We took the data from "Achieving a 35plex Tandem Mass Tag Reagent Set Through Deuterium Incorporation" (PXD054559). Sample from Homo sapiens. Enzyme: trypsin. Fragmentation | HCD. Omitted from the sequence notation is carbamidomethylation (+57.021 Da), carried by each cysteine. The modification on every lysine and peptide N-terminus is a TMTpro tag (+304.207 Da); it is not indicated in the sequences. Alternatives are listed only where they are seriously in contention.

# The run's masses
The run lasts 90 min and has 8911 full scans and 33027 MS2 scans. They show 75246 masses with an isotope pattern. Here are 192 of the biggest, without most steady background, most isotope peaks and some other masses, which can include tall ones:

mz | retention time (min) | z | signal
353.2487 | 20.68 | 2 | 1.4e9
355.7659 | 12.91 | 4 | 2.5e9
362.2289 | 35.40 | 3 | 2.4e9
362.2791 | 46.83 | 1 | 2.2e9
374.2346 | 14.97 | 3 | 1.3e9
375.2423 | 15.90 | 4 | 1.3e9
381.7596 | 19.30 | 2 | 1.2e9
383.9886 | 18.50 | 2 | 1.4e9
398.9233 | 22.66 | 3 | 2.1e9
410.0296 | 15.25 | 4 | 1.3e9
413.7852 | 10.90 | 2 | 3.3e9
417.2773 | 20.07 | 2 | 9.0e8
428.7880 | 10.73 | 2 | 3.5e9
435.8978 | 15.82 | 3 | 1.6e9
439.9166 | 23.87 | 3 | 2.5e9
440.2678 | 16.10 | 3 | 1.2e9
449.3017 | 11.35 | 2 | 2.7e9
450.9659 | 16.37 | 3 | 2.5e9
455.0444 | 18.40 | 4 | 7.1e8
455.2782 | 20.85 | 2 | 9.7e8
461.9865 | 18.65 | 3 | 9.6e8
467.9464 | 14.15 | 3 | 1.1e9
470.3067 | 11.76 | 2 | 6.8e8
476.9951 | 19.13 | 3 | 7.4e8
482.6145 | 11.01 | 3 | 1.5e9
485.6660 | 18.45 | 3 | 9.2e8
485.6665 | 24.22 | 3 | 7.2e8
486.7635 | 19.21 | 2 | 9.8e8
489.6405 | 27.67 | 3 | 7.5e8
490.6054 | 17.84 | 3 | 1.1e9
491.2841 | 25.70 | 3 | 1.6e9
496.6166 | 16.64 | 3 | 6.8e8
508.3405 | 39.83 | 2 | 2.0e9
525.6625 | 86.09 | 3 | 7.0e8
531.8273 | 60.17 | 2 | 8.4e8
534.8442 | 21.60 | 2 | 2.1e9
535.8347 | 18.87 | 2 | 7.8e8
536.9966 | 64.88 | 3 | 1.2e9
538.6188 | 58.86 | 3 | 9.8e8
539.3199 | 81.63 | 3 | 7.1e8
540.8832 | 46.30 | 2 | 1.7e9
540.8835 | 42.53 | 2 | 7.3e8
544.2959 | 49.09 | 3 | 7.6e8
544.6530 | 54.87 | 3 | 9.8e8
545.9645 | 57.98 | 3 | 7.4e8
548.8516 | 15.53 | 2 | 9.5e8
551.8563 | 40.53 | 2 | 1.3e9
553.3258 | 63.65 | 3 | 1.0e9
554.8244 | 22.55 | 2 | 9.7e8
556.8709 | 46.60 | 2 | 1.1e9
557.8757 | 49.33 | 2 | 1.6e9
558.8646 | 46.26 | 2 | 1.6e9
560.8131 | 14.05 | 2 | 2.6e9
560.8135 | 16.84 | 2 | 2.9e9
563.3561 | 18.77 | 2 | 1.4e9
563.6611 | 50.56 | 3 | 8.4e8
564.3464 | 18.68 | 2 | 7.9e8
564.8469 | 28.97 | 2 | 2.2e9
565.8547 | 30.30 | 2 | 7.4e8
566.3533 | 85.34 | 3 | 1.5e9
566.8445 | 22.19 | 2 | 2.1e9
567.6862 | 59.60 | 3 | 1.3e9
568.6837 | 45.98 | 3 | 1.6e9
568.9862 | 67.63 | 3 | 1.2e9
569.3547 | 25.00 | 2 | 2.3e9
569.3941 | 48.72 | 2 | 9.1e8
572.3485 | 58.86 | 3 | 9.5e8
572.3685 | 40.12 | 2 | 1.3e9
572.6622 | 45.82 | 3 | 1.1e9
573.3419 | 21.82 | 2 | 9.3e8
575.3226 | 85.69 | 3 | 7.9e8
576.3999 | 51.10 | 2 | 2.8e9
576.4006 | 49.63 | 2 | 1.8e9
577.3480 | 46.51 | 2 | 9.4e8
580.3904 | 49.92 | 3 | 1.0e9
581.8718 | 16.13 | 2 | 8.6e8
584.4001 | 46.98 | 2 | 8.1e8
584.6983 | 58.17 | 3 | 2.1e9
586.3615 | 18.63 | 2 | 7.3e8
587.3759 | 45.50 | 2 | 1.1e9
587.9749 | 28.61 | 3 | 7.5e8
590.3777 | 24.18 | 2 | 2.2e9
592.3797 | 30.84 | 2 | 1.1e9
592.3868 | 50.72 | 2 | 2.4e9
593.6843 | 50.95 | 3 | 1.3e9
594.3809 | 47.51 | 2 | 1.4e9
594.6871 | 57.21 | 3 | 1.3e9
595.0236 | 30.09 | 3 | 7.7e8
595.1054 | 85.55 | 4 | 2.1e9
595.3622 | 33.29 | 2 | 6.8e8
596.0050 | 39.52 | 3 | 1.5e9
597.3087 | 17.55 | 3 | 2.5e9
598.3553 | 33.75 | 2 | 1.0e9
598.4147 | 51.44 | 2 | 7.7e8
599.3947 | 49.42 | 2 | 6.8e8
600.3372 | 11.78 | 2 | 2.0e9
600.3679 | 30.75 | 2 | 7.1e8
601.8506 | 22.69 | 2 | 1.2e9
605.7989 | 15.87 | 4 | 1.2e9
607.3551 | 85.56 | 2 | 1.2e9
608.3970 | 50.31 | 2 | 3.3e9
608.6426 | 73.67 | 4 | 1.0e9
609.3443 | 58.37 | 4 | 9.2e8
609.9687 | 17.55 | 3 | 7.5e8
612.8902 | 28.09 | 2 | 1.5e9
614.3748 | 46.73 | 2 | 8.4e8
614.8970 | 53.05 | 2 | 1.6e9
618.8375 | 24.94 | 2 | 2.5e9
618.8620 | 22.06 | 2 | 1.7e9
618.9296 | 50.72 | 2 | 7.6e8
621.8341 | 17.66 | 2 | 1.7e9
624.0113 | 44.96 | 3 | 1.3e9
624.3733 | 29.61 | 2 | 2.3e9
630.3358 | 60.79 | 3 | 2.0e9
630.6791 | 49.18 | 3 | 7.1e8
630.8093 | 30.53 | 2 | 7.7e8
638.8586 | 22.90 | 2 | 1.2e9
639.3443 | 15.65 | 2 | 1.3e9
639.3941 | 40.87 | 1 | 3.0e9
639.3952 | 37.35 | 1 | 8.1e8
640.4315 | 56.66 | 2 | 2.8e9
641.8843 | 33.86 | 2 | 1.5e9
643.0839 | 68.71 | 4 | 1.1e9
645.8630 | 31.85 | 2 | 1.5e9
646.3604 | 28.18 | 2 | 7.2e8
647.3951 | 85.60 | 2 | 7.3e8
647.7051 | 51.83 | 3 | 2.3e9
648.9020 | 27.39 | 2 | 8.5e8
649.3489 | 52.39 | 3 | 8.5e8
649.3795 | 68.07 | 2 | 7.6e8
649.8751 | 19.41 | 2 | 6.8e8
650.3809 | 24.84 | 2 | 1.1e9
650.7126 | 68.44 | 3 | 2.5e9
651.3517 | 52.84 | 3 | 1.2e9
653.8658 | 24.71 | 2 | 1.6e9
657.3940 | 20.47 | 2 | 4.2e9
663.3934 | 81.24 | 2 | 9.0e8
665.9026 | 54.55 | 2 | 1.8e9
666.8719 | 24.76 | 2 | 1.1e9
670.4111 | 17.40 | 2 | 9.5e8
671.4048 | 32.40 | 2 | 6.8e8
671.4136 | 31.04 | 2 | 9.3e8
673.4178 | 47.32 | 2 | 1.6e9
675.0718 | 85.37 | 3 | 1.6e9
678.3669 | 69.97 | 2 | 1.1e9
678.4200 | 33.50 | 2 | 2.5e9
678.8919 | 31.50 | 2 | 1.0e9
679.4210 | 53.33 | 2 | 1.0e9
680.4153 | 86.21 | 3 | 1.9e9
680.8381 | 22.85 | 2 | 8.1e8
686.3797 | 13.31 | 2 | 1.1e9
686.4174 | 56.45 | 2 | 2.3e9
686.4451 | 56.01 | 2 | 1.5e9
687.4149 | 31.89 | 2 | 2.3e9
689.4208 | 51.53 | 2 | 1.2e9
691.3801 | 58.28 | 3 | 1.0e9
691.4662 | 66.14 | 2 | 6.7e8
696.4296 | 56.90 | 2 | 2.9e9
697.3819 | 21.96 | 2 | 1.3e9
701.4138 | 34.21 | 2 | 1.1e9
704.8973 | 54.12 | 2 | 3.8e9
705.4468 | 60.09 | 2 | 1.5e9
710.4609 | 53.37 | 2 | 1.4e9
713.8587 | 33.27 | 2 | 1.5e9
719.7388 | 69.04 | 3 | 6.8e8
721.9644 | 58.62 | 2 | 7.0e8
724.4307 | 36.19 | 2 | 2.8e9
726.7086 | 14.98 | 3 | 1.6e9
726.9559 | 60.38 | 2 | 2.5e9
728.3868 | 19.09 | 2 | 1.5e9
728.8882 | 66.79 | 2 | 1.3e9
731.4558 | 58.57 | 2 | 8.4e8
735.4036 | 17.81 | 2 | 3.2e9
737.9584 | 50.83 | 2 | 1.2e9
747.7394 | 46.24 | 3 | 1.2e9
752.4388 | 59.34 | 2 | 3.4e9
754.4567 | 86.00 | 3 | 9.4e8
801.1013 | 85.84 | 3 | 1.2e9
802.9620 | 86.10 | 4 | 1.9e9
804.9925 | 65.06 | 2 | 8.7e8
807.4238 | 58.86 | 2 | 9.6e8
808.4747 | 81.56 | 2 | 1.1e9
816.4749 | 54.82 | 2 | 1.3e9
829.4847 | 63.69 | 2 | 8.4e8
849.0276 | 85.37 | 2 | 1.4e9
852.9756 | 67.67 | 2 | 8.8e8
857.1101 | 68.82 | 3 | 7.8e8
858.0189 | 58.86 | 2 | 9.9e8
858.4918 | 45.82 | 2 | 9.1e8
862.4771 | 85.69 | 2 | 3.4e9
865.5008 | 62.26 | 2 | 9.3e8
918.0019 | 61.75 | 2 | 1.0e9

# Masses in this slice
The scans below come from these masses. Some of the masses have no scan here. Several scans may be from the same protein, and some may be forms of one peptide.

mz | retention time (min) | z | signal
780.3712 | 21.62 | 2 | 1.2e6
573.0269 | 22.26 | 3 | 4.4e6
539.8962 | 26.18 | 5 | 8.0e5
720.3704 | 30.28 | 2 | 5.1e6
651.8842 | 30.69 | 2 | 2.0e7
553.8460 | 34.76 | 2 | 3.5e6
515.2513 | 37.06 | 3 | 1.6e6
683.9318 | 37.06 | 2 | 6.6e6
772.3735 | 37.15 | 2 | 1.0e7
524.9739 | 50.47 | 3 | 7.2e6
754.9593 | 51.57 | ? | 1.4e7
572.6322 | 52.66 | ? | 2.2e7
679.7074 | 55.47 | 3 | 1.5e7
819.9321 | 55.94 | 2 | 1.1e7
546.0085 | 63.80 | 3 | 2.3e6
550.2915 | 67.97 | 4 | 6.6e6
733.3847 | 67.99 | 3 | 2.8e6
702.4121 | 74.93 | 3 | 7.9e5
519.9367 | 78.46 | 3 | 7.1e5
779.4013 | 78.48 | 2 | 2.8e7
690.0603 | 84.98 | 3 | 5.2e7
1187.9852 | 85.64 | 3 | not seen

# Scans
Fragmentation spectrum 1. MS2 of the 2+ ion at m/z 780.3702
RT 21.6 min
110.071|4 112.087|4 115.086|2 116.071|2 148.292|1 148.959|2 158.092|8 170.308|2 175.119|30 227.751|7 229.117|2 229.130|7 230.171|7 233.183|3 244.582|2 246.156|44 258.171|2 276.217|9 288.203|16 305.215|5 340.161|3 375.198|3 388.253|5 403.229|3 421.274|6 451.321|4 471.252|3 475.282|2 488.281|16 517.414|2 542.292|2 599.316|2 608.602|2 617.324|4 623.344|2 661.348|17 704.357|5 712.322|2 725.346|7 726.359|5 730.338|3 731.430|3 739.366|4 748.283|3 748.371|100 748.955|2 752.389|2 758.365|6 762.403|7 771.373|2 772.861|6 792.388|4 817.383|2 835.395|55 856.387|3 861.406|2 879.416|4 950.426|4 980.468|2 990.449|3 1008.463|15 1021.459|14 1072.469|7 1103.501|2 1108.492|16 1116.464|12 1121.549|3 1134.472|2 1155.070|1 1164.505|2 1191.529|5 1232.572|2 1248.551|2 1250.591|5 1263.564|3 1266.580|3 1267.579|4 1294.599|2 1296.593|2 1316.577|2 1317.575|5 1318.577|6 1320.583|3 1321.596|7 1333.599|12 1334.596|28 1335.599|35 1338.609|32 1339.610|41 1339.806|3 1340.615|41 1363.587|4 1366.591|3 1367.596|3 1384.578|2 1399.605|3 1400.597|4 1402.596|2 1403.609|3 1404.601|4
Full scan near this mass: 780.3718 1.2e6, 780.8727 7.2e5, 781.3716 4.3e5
Shortlist: {"M(ox)SADMSEIEAR": "99%"}
Peak annotations: {"112.087": "imm(R-NH3)", "158.092": "y1-NH3", "175.119": "y1", "229.130": "y2-NH3", "246.156": "y2", "305.215": "whole tag", "375.198": "y3", "471.252": "y4-NH3", "475.282": "b2-CH4SO", "488.281": "y4", "599.316": "y5-H2O", "617.324": "y5", "661.348": "b4-CH4SO", "704.357": "y6", "725.346": "b4", "748.371": "p-CH4SO 2+", "792.388": "b5-CH4SO", "817.383": "y7-H2O", "835.395": "y7", "856.387": "b5", "879.416": "b6-CH4SO", "950.426": "y8", "1008.463": "b7-CH4SO", "1021.459": "y9", "1072.469": "b7", "1108.492": "y10", "1121.549": "b8-CH4SO", "1250.591": "b9-CH4SO"}

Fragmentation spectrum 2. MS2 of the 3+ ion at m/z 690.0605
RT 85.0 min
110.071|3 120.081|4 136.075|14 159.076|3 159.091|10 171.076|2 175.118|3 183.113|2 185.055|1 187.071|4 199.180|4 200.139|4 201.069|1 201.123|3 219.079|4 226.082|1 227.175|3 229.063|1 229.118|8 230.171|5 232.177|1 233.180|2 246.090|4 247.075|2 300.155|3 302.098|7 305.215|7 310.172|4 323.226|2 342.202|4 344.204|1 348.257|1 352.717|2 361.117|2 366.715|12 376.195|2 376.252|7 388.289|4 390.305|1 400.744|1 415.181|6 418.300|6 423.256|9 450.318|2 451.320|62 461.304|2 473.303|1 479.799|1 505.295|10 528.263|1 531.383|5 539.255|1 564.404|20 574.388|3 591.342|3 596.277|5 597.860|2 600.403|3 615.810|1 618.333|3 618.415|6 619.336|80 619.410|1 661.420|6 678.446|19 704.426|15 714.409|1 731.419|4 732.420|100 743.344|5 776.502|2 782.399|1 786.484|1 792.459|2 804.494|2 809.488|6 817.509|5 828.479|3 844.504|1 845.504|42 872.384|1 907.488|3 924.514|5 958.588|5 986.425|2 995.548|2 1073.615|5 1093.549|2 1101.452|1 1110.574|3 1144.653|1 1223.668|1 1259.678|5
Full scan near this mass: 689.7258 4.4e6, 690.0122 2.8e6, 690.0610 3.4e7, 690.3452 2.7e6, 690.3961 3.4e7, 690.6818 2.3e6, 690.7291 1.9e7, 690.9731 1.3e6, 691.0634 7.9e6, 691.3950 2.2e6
Shortlist: {"AENLLLDADMNIK": "99%"}
Peak annotations: {"159.076": "int. DA-CO", "187.071": "int. DA", "199.180": "int. LL-CO", "201.123": "int. LD-CO", "219.079": "int. DM-CO", "227.175": "int. LL", "229.118": "int. LD", "246.090": "int. MN", "247.075": "int. DM", "300.155": "int. LDA", "302.098": "int. DAD", "305.215": "whole tag", "342.202": "int. LLD", "348.257": "a1", "361.117": "int. DMN", "376.252": "b1", "415.181": "int. LDAD", "451.320": "y1", "505.295": "b2", "564.404": "y2", "591.342": "a3", "619.336": "b3", "661.420": "y3-NH3", "678.446": "y3", "704.426": "a4", "714.409": "b4-H2O", "732.420": "b4", "792.459": "y4-NH3", "809.488": "y4", "817.509": "a5", "828.479": "b5-NH3", "845.504": "b5", "907.488": "y5-NH3", "924.514": "y5", "958.588": "b6", "995.548": "y6", "1073.615": "b7", "1093.549": "y7-NH3", "1110.574": "y7", "1144.653": "b8", "1223.668": "y8", "1259.678": "b9"}
Probably co-isolated: LISWYDNEFGYSNR, 3+, precursor 690.01. Ions: y1 175.118, y3 376.195, b2 531.383, y4 539.255, y5 596.277, b3 618.415, y6 743.344, b4 804.494, y7 872.384, y9 1101.452

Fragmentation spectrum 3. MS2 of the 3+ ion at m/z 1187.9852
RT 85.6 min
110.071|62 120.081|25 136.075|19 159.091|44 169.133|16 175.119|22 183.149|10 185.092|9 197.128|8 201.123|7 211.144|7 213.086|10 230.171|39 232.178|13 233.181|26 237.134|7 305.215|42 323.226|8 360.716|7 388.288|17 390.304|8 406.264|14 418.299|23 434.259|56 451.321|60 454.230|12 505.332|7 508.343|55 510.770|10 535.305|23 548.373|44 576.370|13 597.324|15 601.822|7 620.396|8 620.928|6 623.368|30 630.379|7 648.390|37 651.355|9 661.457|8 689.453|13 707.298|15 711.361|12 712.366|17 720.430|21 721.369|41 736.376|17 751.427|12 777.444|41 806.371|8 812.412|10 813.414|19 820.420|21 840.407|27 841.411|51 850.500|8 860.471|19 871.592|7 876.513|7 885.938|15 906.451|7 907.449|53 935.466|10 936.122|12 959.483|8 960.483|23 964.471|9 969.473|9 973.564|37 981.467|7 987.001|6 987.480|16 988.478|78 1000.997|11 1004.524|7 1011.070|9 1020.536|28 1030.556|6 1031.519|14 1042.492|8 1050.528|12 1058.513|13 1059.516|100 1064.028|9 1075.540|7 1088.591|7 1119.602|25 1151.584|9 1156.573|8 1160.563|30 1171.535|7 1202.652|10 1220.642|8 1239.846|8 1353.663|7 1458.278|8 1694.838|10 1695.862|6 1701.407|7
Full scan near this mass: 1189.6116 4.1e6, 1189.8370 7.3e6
Shortlist: {"ETLPDSGFSANIEDINEADLVRPLLPK": "90%"}
Peak annotations: {"120.081": "imm(F)", "305.215": "whole tag", "406.264": "a1", "434.259": "b1", "451.321": "y1", "535.305": "b2", "548.373": "y2", "620.396": "a3", "630.379": "b3-H2O", "648.390": "b3", "661.457": "y3", "860.471": "b5", "871.592": "y5", "1004.524": "b7", "1151.584": "b8", "1239.846": "y8"}

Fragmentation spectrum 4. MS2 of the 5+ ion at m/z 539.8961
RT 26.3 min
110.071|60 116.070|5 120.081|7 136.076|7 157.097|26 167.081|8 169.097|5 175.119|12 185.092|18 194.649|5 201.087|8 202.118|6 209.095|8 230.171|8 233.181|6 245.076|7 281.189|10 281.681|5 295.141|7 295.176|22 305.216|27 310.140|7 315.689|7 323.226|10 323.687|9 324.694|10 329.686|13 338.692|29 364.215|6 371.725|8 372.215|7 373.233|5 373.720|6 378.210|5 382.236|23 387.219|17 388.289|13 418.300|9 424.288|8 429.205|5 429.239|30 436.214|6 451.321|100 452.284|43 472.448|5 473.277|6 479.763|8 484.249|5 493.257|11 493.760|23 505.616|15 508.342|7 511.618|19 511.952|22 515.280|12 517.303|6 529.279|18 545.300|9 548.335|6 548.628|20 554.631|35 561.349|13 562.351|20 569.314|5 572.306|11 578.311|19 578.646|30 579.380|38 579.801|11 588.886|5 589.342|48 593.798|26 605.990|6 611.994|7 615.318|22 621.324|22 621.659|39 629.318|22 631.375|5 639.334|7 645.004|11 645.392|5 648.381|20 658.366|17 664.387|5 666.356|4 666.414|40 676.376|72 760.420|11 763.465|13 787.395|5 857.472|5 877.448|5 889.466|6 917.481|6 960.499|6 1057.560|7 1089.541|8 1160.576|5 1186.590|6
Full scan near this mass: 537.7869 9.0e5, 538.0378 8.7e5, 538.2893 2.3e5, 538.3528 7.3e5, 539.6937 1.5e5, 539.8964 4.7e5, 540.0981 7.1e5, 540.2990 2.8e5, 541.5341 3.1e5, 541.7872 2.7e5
Shortlist: {"FHSPPDKDEAEAPSQK": "99%"}
Peak annotations: {"110.071": "imm(H)", "120.081": "imm(F)", "157.097": "int. SP-CO", "167.081": "int. SP-H2O", "169.097": "int. AP", "185.092": "int. SP", "201.087": "int. EA", "245.076": "int. DE", "281.681": "y2-NH3 2+", "295.176": "b2 2+", "305.216": "whole tag", "310.140": "int. PPD", "329.686": "b3-H2O 2+", "338.692": "b3 2+", "373.233": "y4-H2O 2+", "373.720": "y4-NH3 2+", "378.210": "b4-H2O 2+", "382.236": "y4 2+", "387.219": "b4 2+", "424.288": "a1", "451.321": "y1", "452.284": "b1", "473.277": "b7 3+", "484.249": "b6-H2O 2+", "493.257": "b6 2+", "511.618": "b8 3+", "511.952": "b8 3+ 13C", "548.335": "int. DK", "554.631": "b9 3+", "561.349": "a2", "562.351": "y2-NH3", "578.311": "b10 3+", "578.646": "b10 3+ 13C", "579.380": "y2", "589.342": "b2", "621.324": "b11 3+", "621.659": "b11 3+ 13C", "645.004": "b12 3+", "645.392": "int. PDK", "648.381": "a3", "658.366": "b3-H2O", "666.414": "y3", "676.376": "b3", "760.420": "int. PDKD", "763.465": "y4", "857.472": "int. PPDKD", "889.466": "int. PDKDE", "960.499": "int. PDKDEA"}

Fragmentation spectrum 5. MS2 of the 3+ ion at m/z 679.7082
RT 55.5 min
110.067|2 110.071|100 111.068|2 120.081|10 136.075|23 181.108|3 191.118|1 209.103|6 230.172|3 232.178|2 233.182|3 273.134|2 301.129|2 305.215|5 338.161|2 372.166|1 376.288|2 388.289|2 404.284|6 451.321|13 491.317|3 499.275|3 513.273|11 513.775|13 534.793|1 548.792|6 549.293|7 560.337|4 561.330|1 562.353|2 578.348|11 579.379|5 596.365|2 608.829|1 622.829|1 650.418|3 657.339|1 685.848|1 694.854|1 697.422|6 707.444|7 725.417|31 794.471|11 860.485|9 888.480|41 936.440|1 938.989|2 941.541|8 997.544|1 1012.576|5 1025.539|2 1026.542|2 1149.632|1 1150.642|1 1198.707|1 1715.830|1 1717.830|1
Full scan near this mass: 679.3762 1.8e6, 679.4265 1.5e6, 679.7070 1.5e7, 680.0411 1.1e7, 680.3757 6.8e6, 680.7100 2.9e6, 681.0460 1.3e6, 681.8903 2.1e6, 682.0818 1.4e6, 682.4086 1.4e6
Shortlist: {"VSSFYHAFSGAQK": "99%"}
Peak annotations: {"110.071": "imm(H)", "120.081": "imm(F)", "136.075": "imm(Y)", "181.108": "int. HA-CO", "209.103": "int. HA", "273.134": "int. YH-CO", "301.129": "int. YH", "305.215": "whole tag", "372.166": "int. YHA", "376.288": "a1", "404.284": "b1", "451.321": "y1", "491.317": "b2", "513.273": "b6 2+", "513.775": "b6 2+ 13C", "548.792": "b7 2+", "549.293": "b7 2+ 13C", "560.337": "b3-H2O", "562.353": "y2-NH3", "578.348": "b3", "579.379": "y2", "650.418": "y3", "697.422": "a4", "707.444": "y4", "725.417": "b4", "794.471": "y5", "860.485": "a5", "888.480": "b5", "941.541": "y6", "997.544": "a6", "1012.576": "y7", "1025.539": "b6", "1149.632": "y8", "1150.642": "y8 13C"}

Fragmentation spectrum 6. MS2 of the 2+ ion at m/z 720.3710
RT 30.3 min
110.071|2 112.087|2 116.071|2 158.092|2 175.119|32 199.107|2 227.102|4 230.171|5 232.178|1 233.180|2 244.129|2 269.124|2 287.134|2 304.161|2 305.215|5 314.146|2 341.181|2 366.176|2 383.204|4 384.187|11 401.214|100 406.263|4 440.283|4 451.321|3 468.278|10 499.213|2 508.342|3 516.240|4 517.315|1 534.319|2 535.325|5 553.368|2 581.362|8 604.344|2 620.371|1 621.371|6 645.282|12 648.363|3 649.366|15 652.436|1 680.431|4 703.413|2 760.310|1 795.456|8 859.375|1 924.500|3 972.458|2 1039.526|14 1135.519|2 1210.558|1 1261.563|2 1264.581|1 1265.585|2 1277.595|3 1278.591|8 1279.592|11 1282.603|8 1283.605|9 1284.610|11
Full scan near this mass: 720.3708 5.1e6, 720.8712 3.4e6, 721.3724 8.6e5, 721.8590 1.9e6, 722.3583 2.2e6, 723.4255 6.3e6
Shortlist: {"YLVDEDPER": "99%"}
Peak annotations: {"112.087": "imm(R-NH3)", "158.092": "y1-NH3", "175.119": "y1", "199.107": "int. PE-CO", "227.102": "int. PE", "287.134": "y2-NH3", "304.161": "y2", "305.215": "whole tag", "383.204": "y3-H2O", "384.187": "y3-NH3", "401.214": "y3", "440.283": "a1", "468.278": "b1", "499.213": "y4-NH3", "516.240": "y4", "553.368": "a2", "581.362": "b2", "645.282": "y5", "652.436": "a3", "680.431": "b3", "760.310": "y6", "795.456": "b4", "859.375": "y7", "924.500": "b5", "972.458": "y8", "1039.526": "b6"}

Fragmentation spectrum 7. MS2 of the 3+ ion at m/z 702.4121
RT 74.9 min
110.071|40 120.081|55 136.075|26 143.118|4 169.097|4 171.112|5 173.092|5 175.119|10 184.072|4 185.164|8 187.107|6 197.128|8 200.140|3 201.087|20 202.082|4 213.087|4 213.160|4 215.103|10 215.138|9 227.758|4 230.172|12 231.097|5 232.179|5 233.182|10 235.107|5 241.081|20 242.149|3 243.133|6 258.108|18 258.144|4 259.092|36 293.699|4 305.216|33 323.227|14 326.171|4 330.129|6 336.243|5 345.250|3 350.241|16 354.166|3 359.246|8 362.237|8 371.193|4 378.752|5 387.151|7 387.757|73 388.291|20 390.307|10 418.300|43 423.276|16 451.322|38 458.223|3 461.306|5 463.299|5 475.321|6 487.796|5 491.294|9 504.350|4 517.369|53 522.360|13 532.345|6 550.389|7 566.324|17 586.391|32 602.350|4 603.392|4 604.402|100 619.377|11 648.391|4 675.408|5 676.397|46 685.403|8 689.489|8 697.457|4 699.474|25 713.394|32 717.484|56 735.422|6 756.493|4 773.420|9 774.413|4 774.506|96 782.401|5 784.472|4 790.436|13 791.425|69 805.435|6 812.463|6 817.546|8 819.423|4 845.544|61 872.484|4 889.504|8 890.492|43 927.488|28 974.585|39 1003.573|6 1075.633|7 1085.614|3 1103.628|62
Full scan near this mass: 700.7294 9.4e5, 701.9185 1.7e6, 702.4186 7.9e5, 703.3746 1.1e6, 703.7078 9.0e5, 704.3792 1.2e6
Shortlist: {"LVSIGAEEIVD(-h2o)GNAK": "85%", "other": "15%"}
Peak annotations: {"143.118": "int. IG-CO", "169.097": "int. VS-H2O", "171.112": "int. IG", "173.092": "int. AE-CO", "185.164": "int. IV-CO", "187.107": "int. VS", "201.087": "int. AE", "213.160": "int. IV", "215.138": "int. EI-CO", "231.097": "int. EE-CO", "241.081": "int. EE-H2O", "242.149": "int. IGA", "243.133": "int. EI", "258.108": "int. GAE", "258.144": "int. SIG", "259.092": "int. EE", "305.216": "whole tag", "330.129": "int. AEE", "371.193": "int. IGAE", "387.151": "int. GAEE", "390.307": "a1", "418.300": "b1", "451.322": "y1", "504.350": "y2-H2O", "517.369": "b2", "522.360": "y2", "566.324": "y8 2+", "586.391": "b3-H2O", "604.402": "b3", "619.377": "y3-NH3", "675.408": "y4-H2O", "676.397": "y4-NH3", "689.489": "a4", "699.474": "b4-H2O", "717.484": "b4", "756.493": "b5-H2O", "773.420": "y5-NH3", "774.506": "b5", "790.436": "y5", "817.546": "a6", "845.544": "b6", "872.484": "y6-NH3", "889.504": "y6", "974.585": "b7", "1075.633": "a8", "1085.614": "b8-H2O", "1103.628": "b8"}

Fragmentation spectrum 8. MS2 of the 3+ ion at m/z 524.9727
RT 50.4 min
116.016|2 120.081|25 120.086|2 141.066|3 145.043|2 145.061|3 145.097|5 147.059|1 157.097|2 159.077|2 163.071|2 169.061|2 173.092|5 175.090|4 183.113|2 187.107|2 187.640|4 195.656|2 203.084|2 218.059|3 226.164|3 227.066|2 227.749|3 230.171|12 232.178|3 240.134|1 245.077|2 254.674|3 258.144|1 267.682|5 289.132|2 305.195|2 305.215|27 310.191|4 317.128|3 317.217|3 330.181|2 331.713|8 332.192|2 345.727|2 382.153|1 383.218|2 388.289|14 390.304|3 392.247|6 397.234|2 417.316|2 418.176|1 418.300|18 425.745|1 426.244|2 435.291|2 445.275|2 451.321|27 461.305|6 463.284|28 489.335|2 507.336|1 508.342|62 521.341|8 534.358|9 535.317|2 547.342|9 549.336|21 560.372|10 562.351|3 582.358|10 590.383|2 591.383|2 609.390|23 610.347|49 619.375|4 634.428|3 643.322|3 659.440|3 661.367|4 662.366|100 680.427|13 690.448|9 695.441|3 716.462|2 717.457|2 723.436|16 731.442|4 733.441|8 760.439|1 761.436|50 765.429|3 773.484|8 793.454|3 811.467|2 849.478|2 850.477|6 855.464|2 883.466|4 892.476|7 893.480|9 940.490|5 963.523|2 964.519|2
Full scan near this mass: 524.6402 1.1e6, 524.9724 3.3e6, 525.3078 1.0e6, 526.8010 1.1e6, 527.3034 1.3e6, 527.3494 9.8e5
Shortlist: {"IEDVMATGK picked at isotope +1": "99%"}
Peak annotations: {"141.066": "int. TG-H2O", "145.097": "int. AT-CO", "159.077": "int. TG", "173.092": "int. AT", "175.090": "int. MA-CO", "203.084": "int. MA", "226.164": "y1 2+", "227.066": "int. ED-H2O", "245.077": "int. ED", "254.674": "y2 2+", "305.195": "y3 2+", "305.215": "whole tag", "331.713": "y4-H2O 2+", "390.304": "a1", "397.234": "y5-H2O 2+", "418.300": "b1", "451.321": "y1", "508.342": "y2", "547.342": "b2", "591.383": "y3-H2O", "609.390": "y3", "662.366": "b3", "680.427": "y4", "733.441": "a4", "761.436": "b4", "793.454": "y5-H2O", "811.467": "y5", "892.476": "b5", "893.480": "b5 13C", "963.523": "b6", "964.519": "b6 13C"}

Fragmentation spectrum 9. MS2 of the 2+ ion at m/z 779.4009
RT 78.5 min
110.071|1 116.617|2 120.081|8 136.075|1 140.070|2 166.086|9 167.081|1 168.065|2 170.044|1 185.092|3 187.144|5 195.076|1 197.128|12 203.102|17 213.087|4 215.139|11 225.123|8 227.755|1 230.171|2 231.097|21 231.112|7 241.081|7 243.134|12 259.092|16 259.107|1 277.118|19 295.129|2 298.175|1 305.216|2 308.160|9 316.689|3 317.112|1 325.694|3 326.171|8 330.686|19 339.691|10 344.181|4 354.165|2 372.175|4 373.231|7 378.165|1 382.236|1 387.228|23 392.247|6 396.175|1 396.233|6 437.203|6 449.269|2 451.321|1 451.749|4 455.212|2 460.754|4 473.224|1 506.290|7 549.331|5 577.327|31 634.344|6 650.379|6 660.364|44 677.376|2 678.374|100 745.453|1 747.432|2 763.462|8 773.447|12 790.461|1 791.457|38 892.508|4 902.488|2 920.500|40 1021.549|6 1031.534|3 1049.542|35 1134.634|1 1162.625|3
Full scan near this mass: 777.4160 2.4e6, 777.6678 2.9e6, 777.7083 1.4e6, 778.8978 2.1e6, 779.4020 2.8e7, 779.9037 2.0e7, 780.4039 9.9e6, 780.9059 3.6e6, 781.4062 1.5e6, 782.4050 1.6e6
Shortlist: {"SGGATIEELTEF": "99%"}
Peak annotations: {"120.081": "imm(F)", "166.086": "y1", "187.144": "int. TI-CO", "197.128": "int. TI-H2O", "203.102": "int. TE-CO", "213.087": "int. TE-H2O", "215.139": "int. TI", "225.123": "int. IE-H2O", "231.097": "int. TE", "241.081": "int. EE-H2O", "243.134": "int. IE", "259.092": "int. EE", "277.118": "y2-H2O", "295.129": "y2", "305.216": "whole tag", "326.171": "int. TIE-H2O", "344.181": "int. TIE", "354.165": "int. IEE-H2O", "372.175": "int. IEE", "378.165": "y3-H2O", "392.247": "b1", "396.175": "y3", "449.269": "b2", "473.224": "int. TIEE", "506.290": "b3", "549.331": "a4", "577.327": "b4", "650.379": "a5", "660.364": "b5-H2O", "678.374": "b5", "763.462": "a6", "773.447": "b6-H2O", "791.457": "b6", "892.508": "a7", "902.488": "b7-H2O", "920.500": "b7", "1021.549": "a8", "1031.534": "b8-H2O", "1049.542": "b8", "1134.634": "a9", "1162.625": "b9"}

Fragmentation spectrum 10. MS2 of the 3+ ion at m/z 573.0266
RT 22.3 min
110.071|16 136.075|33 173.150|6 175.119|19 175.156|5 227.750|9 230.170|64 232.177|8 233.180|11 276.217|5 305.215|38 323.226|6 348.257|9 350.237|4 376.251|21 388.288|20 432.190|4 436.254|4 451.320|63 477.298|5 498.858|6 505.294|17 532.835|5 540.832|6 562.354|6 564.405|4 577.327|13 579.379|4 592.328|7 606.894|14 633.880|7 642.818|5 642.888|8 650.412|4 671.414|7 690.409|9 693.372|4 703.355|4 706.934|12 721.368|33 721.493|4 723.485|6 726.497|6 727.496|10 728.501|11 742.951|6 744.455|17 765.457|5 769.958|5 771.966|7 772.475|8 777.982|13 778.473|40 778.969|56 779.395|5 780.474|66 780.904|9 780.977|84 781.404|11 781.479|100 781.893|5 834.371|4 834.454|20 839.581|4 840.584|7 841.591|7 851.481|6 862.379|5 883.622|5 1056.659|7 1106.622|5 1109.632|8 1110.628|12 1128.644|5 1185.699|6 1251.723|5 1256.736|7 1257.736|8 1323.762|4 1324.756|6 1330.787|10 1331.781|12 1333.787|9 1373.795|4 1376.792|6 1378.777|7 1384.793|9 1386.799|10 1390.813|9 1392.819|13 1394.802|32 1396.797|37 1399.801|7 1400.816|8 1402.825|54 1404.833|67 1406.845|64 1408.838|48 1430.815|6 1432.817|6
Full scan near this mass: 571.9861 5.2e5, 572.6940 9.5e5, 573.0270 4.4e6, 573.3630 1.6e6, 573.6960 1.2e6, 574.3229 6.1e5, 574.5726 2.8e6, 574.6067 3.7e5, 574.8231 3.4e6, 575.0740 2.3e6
Shortlist: {"AESEIKK": "90%"}
Peak annotations: {"305.215": "whole tag", "348.257": "a1", "376.251": "b1", "451.320": "y1", "477.298": "a2", "498.858": "y3 2+", "505.294": "b2", "592.328": "b3", "606.894": "y5 2+", "633.880": "b6 2+", "671.414": "y6 2+", "693.372": "a4", "703.355": "b4-H2O", "721.368": "b4", "834.454": "b5", "883.622": "y2"}

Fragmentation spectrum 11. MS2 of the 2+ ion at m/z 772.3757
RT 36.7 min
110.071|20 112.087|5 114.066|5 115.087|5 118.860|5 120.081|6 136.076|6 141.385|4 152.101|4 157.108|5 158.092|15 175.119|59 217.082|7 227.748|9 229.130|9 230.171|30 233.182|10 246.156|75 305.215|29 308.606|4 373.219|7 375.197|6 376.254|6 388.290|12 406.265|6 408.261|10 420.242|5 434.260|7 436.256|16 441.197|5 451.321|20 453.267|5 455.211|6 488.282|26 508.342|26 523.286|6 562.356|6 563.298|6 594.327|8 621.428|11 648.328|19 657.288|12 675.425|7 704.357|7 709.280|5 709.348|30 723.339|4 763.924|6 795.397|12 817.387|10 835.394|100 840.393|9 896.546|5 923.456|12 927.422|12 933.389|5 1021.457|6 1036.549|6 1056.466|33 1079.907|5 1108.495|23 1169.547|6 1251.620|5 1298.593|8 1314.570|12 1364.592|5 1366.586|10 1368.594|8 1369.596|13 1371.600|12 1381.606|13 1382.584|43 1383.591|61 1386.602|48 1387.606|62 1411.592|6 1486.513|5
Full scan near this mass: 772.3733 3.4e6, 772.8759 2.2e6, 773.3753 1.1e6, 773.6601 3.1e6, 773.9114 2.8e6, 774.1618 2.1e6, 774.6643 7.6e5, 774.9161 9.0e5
Relative to scan 1, the neutral mass is about 15.99 Da lighter. Recurring here: that scan's y1, y2, y3, y4, y6, y7, y9 and y10. Shifted by that mass: scan 1's b4 to 709.348, b5 to 840.393, b7 to 1056.466.
Shortlist: {"MSADMSEIEAR": "99%"}
Peak annotations: {"112.087": "imm(R-NH3)", "157.108": "y1-H2O", "158.092": "y1-NH3", "175.119": "y1", "217.082": "int. SE", "229.130": "y2-NH3", "246.156": "y2", "305.215": "whole tag", "375.197": "y3", "408.261": "a1", "436.256": "b1", "488.282": "y4", "523.286": "b2", "594.327": "b3", "704.357": "y6", "709.348": "b4", "817.387": "y7-H2O", "835.394": "y7", "840.393": "b5", "927.422": "b6", "933.389": "y8-NH3", "1021.457": "y9", "1056.466": "b7", "1108.495": "y10", "1169.547": "b8", "1298.593": "b9"}

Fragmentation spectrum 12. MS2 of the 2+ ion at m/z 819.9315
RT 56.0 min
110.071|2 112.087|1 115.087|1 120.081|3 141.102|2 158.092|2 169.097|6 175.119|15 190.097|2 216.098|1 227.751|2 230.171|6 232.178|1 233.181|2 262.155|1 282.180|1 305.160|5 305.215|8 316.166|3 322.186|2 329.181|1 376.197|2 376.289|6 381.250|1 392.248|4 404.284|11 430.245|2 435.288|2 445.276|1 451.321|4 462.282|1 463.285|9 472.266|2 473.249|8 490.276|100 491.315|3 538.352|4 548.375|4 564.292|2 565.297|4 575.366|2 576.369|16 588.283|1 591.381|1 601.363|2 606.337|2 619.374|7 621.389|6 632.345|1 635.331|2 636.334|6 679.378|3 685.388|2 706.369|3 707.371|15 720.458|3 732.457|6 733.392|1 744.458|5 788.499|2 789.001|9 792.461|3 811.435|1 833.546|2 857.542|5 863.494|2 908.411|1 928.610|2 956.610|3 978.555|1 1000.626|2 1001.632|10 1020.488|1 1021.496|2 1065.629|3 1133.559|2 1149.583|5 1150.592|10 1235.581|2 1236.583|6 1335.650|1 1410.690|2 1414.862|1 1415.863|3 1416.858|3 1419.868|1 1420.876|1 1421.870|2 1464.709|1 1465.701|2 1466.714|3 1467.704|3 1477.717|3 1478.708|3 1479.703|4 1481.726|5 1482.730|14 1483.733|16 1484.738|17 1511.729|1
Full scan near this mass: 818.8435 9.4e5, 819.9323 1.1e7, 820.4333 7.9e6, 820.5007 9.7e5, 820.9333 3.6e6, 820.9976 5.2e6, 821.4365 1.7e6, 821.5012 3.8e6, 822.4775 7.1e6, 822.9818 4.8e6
Shortlist: {"VSQLMNGDPAFR": "99%"}
Peak annotations: {"112.087": "imm(R-NH3)", "120.081": "imm(F)", "158.092": "y1-NH3", "175.119": "y1", "305.160": "y2-NH3", "305.215": "whole tag", "316.166": "int. PAF", "322.186": "y2", "329.181": "int. SQL", "376.197": "y3-NH3", "376.289": "a1", "404.284": "b1", "472.266": "y4-H2O", "473.249": "y4-NH3", "490.276": "y4", "491.315": "b2", "588.283": "y5-NH3", "591.381": "a3", "601.363": "b3-H2O", "619.374": "b3", "732.457": "b4", "863.494": "b5", "1020.488": "y9", "1149.583": "b8", "1235.581": "y11"}

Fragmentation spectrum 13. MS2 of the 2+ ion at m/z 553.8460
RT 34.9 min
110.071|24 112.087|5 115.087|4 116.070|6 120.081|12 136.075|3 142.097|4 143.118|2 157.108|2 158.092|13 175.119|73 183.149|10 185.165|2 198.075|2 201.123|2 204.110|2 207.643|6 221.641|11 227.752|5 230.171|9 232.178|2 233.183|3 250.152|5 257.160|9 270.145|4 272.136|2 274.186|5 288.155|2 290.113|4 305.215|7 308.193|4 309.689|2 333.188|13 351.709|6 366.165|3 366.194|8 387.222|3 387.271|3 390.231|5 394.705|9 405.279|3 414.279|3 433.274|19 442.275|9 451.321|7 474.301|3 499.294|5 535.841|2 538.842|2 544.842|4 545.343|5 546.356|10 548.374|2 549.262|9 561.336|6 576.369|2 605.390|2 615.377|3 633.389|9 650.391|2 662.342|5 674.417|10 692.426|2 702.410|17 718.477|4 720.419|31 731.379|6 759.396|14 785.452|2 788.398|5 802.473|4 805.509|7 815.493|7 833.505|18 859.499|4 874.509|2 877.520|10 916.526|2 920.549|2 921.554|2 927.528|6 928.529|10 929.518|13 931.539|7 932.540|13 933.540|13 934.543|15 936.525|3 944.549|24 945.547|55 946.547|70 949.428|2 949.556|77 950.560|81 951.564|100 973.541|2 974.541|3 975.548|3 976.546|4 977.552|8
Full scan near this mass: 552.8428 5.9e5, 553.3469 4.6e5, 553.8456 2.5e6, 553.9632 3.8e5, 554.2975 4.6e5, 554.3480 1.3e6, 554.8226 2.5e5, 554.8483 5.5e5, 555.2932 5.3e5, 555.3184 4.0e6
Shortlist: {"QLSSLVR": "90%", "QISSLVR": "5%"}
Peak annotations (top candidate): {"112.087": "imm(R-NH3)", "157.108": "y1-H2O", "158.092": "y1-NH3", "175.119": "y1", "257.160": "y2-NH3", "270.145": "int. LSS-H2O", "274.186": "y2", "288.155": "int. LSS", "305.215": "whole tag", "387.222": "int. SSLV", "387.271": "y3", "405.279": "a1", "433.274": "b1", "474.301": "y4", "544.842": "p-H2O 2+", "545.343": "p-H2O 2+ 13C", "546.356": "b2", "561.336": "y5", "605.390": "a3", "615.377": "b3-H2O", "633.389": "b3", "674.417": "y6", "692.426": "a4", "702.410": "b4-H2O", "720.419": "b4", "805.509": "a5", "815.493": "b5-H2O", "833.505": "b5"}

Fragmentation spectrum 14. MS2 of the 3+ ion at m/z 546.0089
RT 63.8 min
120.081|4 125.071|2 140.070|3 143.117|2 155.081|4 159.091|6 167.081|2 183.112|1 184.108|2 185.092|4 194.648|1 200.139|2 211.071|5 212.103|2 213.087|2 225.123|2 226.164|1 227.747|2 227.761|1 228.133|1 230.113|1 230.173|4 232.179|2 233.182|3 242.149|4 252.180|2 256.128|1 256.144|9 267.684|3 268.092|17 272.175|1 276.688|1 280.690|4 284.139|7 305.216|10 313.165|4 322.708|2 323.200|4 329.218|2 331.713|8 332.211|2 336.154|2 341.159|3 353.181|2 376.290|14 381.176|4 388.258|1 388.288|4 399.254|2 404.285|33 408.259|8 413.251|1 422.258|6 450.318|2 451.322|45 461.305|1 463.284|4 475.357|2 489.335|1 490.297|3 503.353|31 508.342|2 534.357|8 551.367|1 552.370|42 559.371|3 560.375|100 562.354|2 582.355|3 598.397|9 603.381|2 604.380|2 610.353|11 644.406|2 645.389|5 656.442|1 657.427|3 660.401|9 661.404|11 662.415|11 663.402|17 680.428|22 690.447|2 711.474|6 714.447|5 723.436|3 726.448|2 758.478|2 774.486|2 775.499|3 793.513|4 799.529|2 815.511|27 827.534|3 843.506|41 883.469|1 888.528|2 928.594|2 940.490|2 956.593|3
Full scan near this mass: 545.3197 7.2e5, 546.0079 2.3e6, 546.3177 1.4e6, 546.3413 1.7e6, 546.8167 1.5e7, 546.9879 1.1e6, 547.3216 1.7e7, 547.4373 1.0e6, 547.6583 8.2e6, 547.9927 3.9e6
Shortlist: {"VVGPWIQTK": "99%"}
Peak annotations: {"155.081": "int. GP", "159.091": "imm(W)", "212.103": "int. QT-H2O", "226.164": "y1 2+", "230.113": "int. QT", "242.149": "int. IQ", "256.144": "int. PW-CO", "267.684": "y2-H2O 2+", "276.688": "y2 2+", "284.139": "int. PW", "305.216": "whole tag", "331.713": "y3-H2O 2+", "341.159": "int. GPW", "376.290": "a1", "388.258": "y4-H2O 2+", "404.285": "b1", "451.322": "y1", "475.357": "a2", "490.297": "y5 2+", "503.353": "b2", "534.357": "y2-H2O", "552.370": "y2", "560.375": "b3", "657.427": "b4", "662.415": "y3-H2O", "663.402": "y3-NH3", "680.428": "y3", "775.499": "y4-H2O", "793.513": "y4", "815.511": "a5", "843.506": "b5", "928.594": "a6", "956.593": "b6"}

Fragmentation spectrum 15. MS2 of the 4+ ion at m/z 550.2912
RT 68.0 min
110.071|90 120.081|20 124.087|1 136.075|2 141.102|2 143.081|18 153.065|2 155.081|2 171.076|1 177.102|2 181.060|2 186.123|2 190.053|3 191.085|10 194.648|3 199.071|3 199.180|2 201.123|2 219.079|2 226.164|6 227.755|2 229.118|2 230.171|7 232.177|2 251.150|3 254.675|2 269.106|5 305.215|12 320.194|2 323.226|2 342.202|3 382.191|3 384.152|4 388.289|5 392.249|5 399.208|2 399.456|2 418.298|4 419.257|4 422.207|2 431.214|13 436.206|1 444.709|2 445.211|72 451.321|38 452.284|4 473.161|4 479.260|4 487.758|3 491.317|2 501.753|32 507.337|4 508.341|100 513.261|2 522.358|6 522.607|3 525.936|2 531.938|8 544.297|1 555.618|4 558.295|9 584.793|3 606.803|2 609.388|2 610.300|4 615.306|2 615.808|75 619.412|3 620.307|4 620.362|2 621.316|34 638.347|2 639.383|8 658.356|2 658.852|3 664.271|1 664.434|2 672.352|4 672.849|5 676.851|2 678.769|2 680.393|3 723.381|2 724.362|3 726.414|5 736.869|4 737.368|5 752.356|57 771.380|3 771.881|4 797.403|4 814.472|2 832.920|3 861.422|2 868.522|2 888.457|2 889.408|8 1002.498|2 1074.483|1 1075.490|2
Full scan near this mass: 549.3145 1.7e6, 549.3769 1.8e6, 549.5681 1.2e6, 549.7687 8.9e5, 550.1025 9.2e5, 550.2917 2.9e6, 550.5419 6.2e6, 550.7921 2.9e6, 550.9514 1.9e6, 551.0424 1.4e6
Shortlist: {"NSDMHLLDLESMGK": "99%"}
Peak annotations: {"110.071": "imm(H)", "191.085": "int. SM-CO", "201.123": "int. LD-CO", "219.079": "int. SM", "226.164": "y1 2+", "229.118": "int. LD", "251.150": "int. HL", "254.675": "y2 2+", "269.106": "int. MH", "305.215": "whole tag", "320.194": "y3 2+", "342.202": "int. LLD", "382.191": "int. MHL", "419.257": "b1", "436.206": "b5-H2O 2+", "445.211": "b5 2+", "451.321": "y1", "479.260": "int. HLLD", "491.317": "y2-NH3", "501.753": "b6 2+", "508.341": "y2", "558.295": "b7 2+", "606.803": "b8-H2O 2+", "615.808": "b8 2+", "621.316": "b3", "639.383": "y3", "672.352": "b9 2+", "672.849": "b9 2+ 13C", "724.362": "a4", "726.414": "y4", "736.869": "b10 2+", "737.368": "b10 2+ 13C", "752.356": "b4", "771.380": "b11-H2O 2+", "771.881": "b11-NH3 2+", "861.422": "a5", "889.408": "b5", "1002.498": "b6"}

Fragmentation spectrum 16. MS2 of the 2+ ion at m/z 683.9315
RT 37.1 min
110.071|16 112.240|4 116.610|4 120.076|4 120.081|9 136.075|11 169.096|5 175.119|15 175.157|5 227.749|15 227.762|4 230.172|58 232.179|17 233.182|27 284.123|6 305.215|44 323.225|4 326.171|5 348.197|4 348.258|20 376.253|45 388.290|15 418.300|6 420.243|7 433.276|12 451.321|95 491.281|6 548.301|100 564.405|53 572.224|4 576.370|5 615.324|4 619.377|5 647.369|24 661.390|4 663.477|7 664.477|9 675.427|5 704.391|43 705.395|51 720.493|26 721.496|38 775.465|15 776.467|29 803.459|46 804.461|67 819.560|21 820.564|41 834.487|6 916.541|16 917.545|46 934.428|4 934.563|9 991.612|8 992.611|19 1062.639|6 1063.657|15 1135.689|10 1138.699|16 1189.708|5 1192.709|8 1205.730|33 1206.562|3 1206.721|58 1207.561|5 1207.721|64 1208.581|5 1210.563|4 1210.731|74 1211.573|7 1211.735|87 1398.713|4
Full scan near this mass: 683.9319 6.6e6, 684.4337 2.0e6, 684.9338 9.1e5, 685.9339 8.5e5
Shortlist: {"AGDVGVLK": "99%"}
Peak annotations: {"305.215": "whole tag", "348.258": "a1", "376.253": "b1", "433.276": "b2", "451.321": "y1", "548.301": "b3", "564.405": "y2", "619.377": "a4", "647.369": "b4", "663.477": "y3", "704.391": "b5", "720.493": "y4", "775.465": "a6", "803.459": "b6", "819.560": "y5", "916.541": "b7", "991.612": "y7"}

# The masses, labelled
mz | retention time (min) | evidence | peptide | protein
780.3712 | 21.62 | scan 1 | M(ox)SADMSEIEAR | MAP3K7
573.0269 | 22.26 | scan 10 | AESEIKK | RABGAP1
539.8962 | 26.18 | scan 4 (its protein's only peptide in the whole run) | FHSPPDKDEAEAPSQK | XRCC1 (rests on one peptide)
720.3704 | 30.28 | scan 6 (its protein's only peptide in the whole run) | YLVDEDPER | CHST14 (rests on one peptide)
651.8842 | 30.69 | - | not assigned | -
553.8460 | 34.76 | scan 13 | QLSSLVR | RABGAP1 (or a close relative)
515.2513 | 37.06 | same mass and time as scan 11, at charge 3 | MSADMSEIEAR | MAP3K7
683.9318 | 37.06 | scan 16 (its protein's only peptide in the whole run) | AGDVGVLK | ANKZF1 (rests on one peptide)
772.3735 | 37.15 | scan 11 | MSADMSEIEAR | MAP3K7
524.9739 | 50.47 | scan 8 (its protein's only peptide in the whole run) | IEDVMATGK picked at isotope +1 | KIF1B (rests on one peptide)
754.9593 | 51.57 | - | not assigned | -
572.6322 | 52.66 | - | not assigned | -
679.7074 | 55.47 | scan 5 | VSSFYHAFSGAQK | ACTN4 (or a close relative)
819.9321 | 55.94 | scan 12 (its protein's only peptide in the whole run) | VSQLMNGDPAFR | KIF1B (rests on one peptide)
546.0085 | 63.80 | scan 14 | VVGPWIQTK | ACTN4
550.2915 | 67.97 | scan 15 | NSDMHLLDLESMGK | RABGAP1
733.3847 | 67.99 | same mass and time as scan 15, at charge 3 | NSDMHLLDLESMGK | RABGAP1
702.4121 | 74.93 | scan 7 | LVSIGAEEIVD(-h2o)GNAK | ACTN4
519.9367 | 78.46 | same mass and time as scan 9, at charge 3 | SGGATIEELTEF | a variant or close relative of SON
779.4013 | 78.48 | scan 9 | SGGATIEELTEF | a variant or close relative of SON
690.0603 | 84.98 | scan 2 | AENLLLDADMNIK | MARK2 (or a close relative)
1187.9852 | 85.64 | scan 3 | ETLPDSGFSANIEDINEADLVRPLLPK | SON

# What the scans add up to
- Scans 3 and 9: 2 peptides of Protein SON (SON, P18583) or of its close relatives.
- Scans 5, 7 and 14: 3 peptides of Alpha-actinin-4 (ACTN4, O43707). These scans cover residues 126-140, 261-273 and 660-668 of its 911 residues. 1 of the peptides could also come from a close relative.
- Scans 8 and 12: 2 peptides of Isoform 3 of Kinesin-like protein KIF1B (KIF1B, O60333-3). These scans cover residues 803-811 and 904-915 of its 1153 residues.
- Scans 10, 13 and 15: 3 peptides of Rab GTPase-activating protein 1 (RABGAP1, Q9Y3P9). These scans cover residues 359-372, 558-564 and 923-929 of its 1069 residues. 1 of the peptides could also come from a close relative.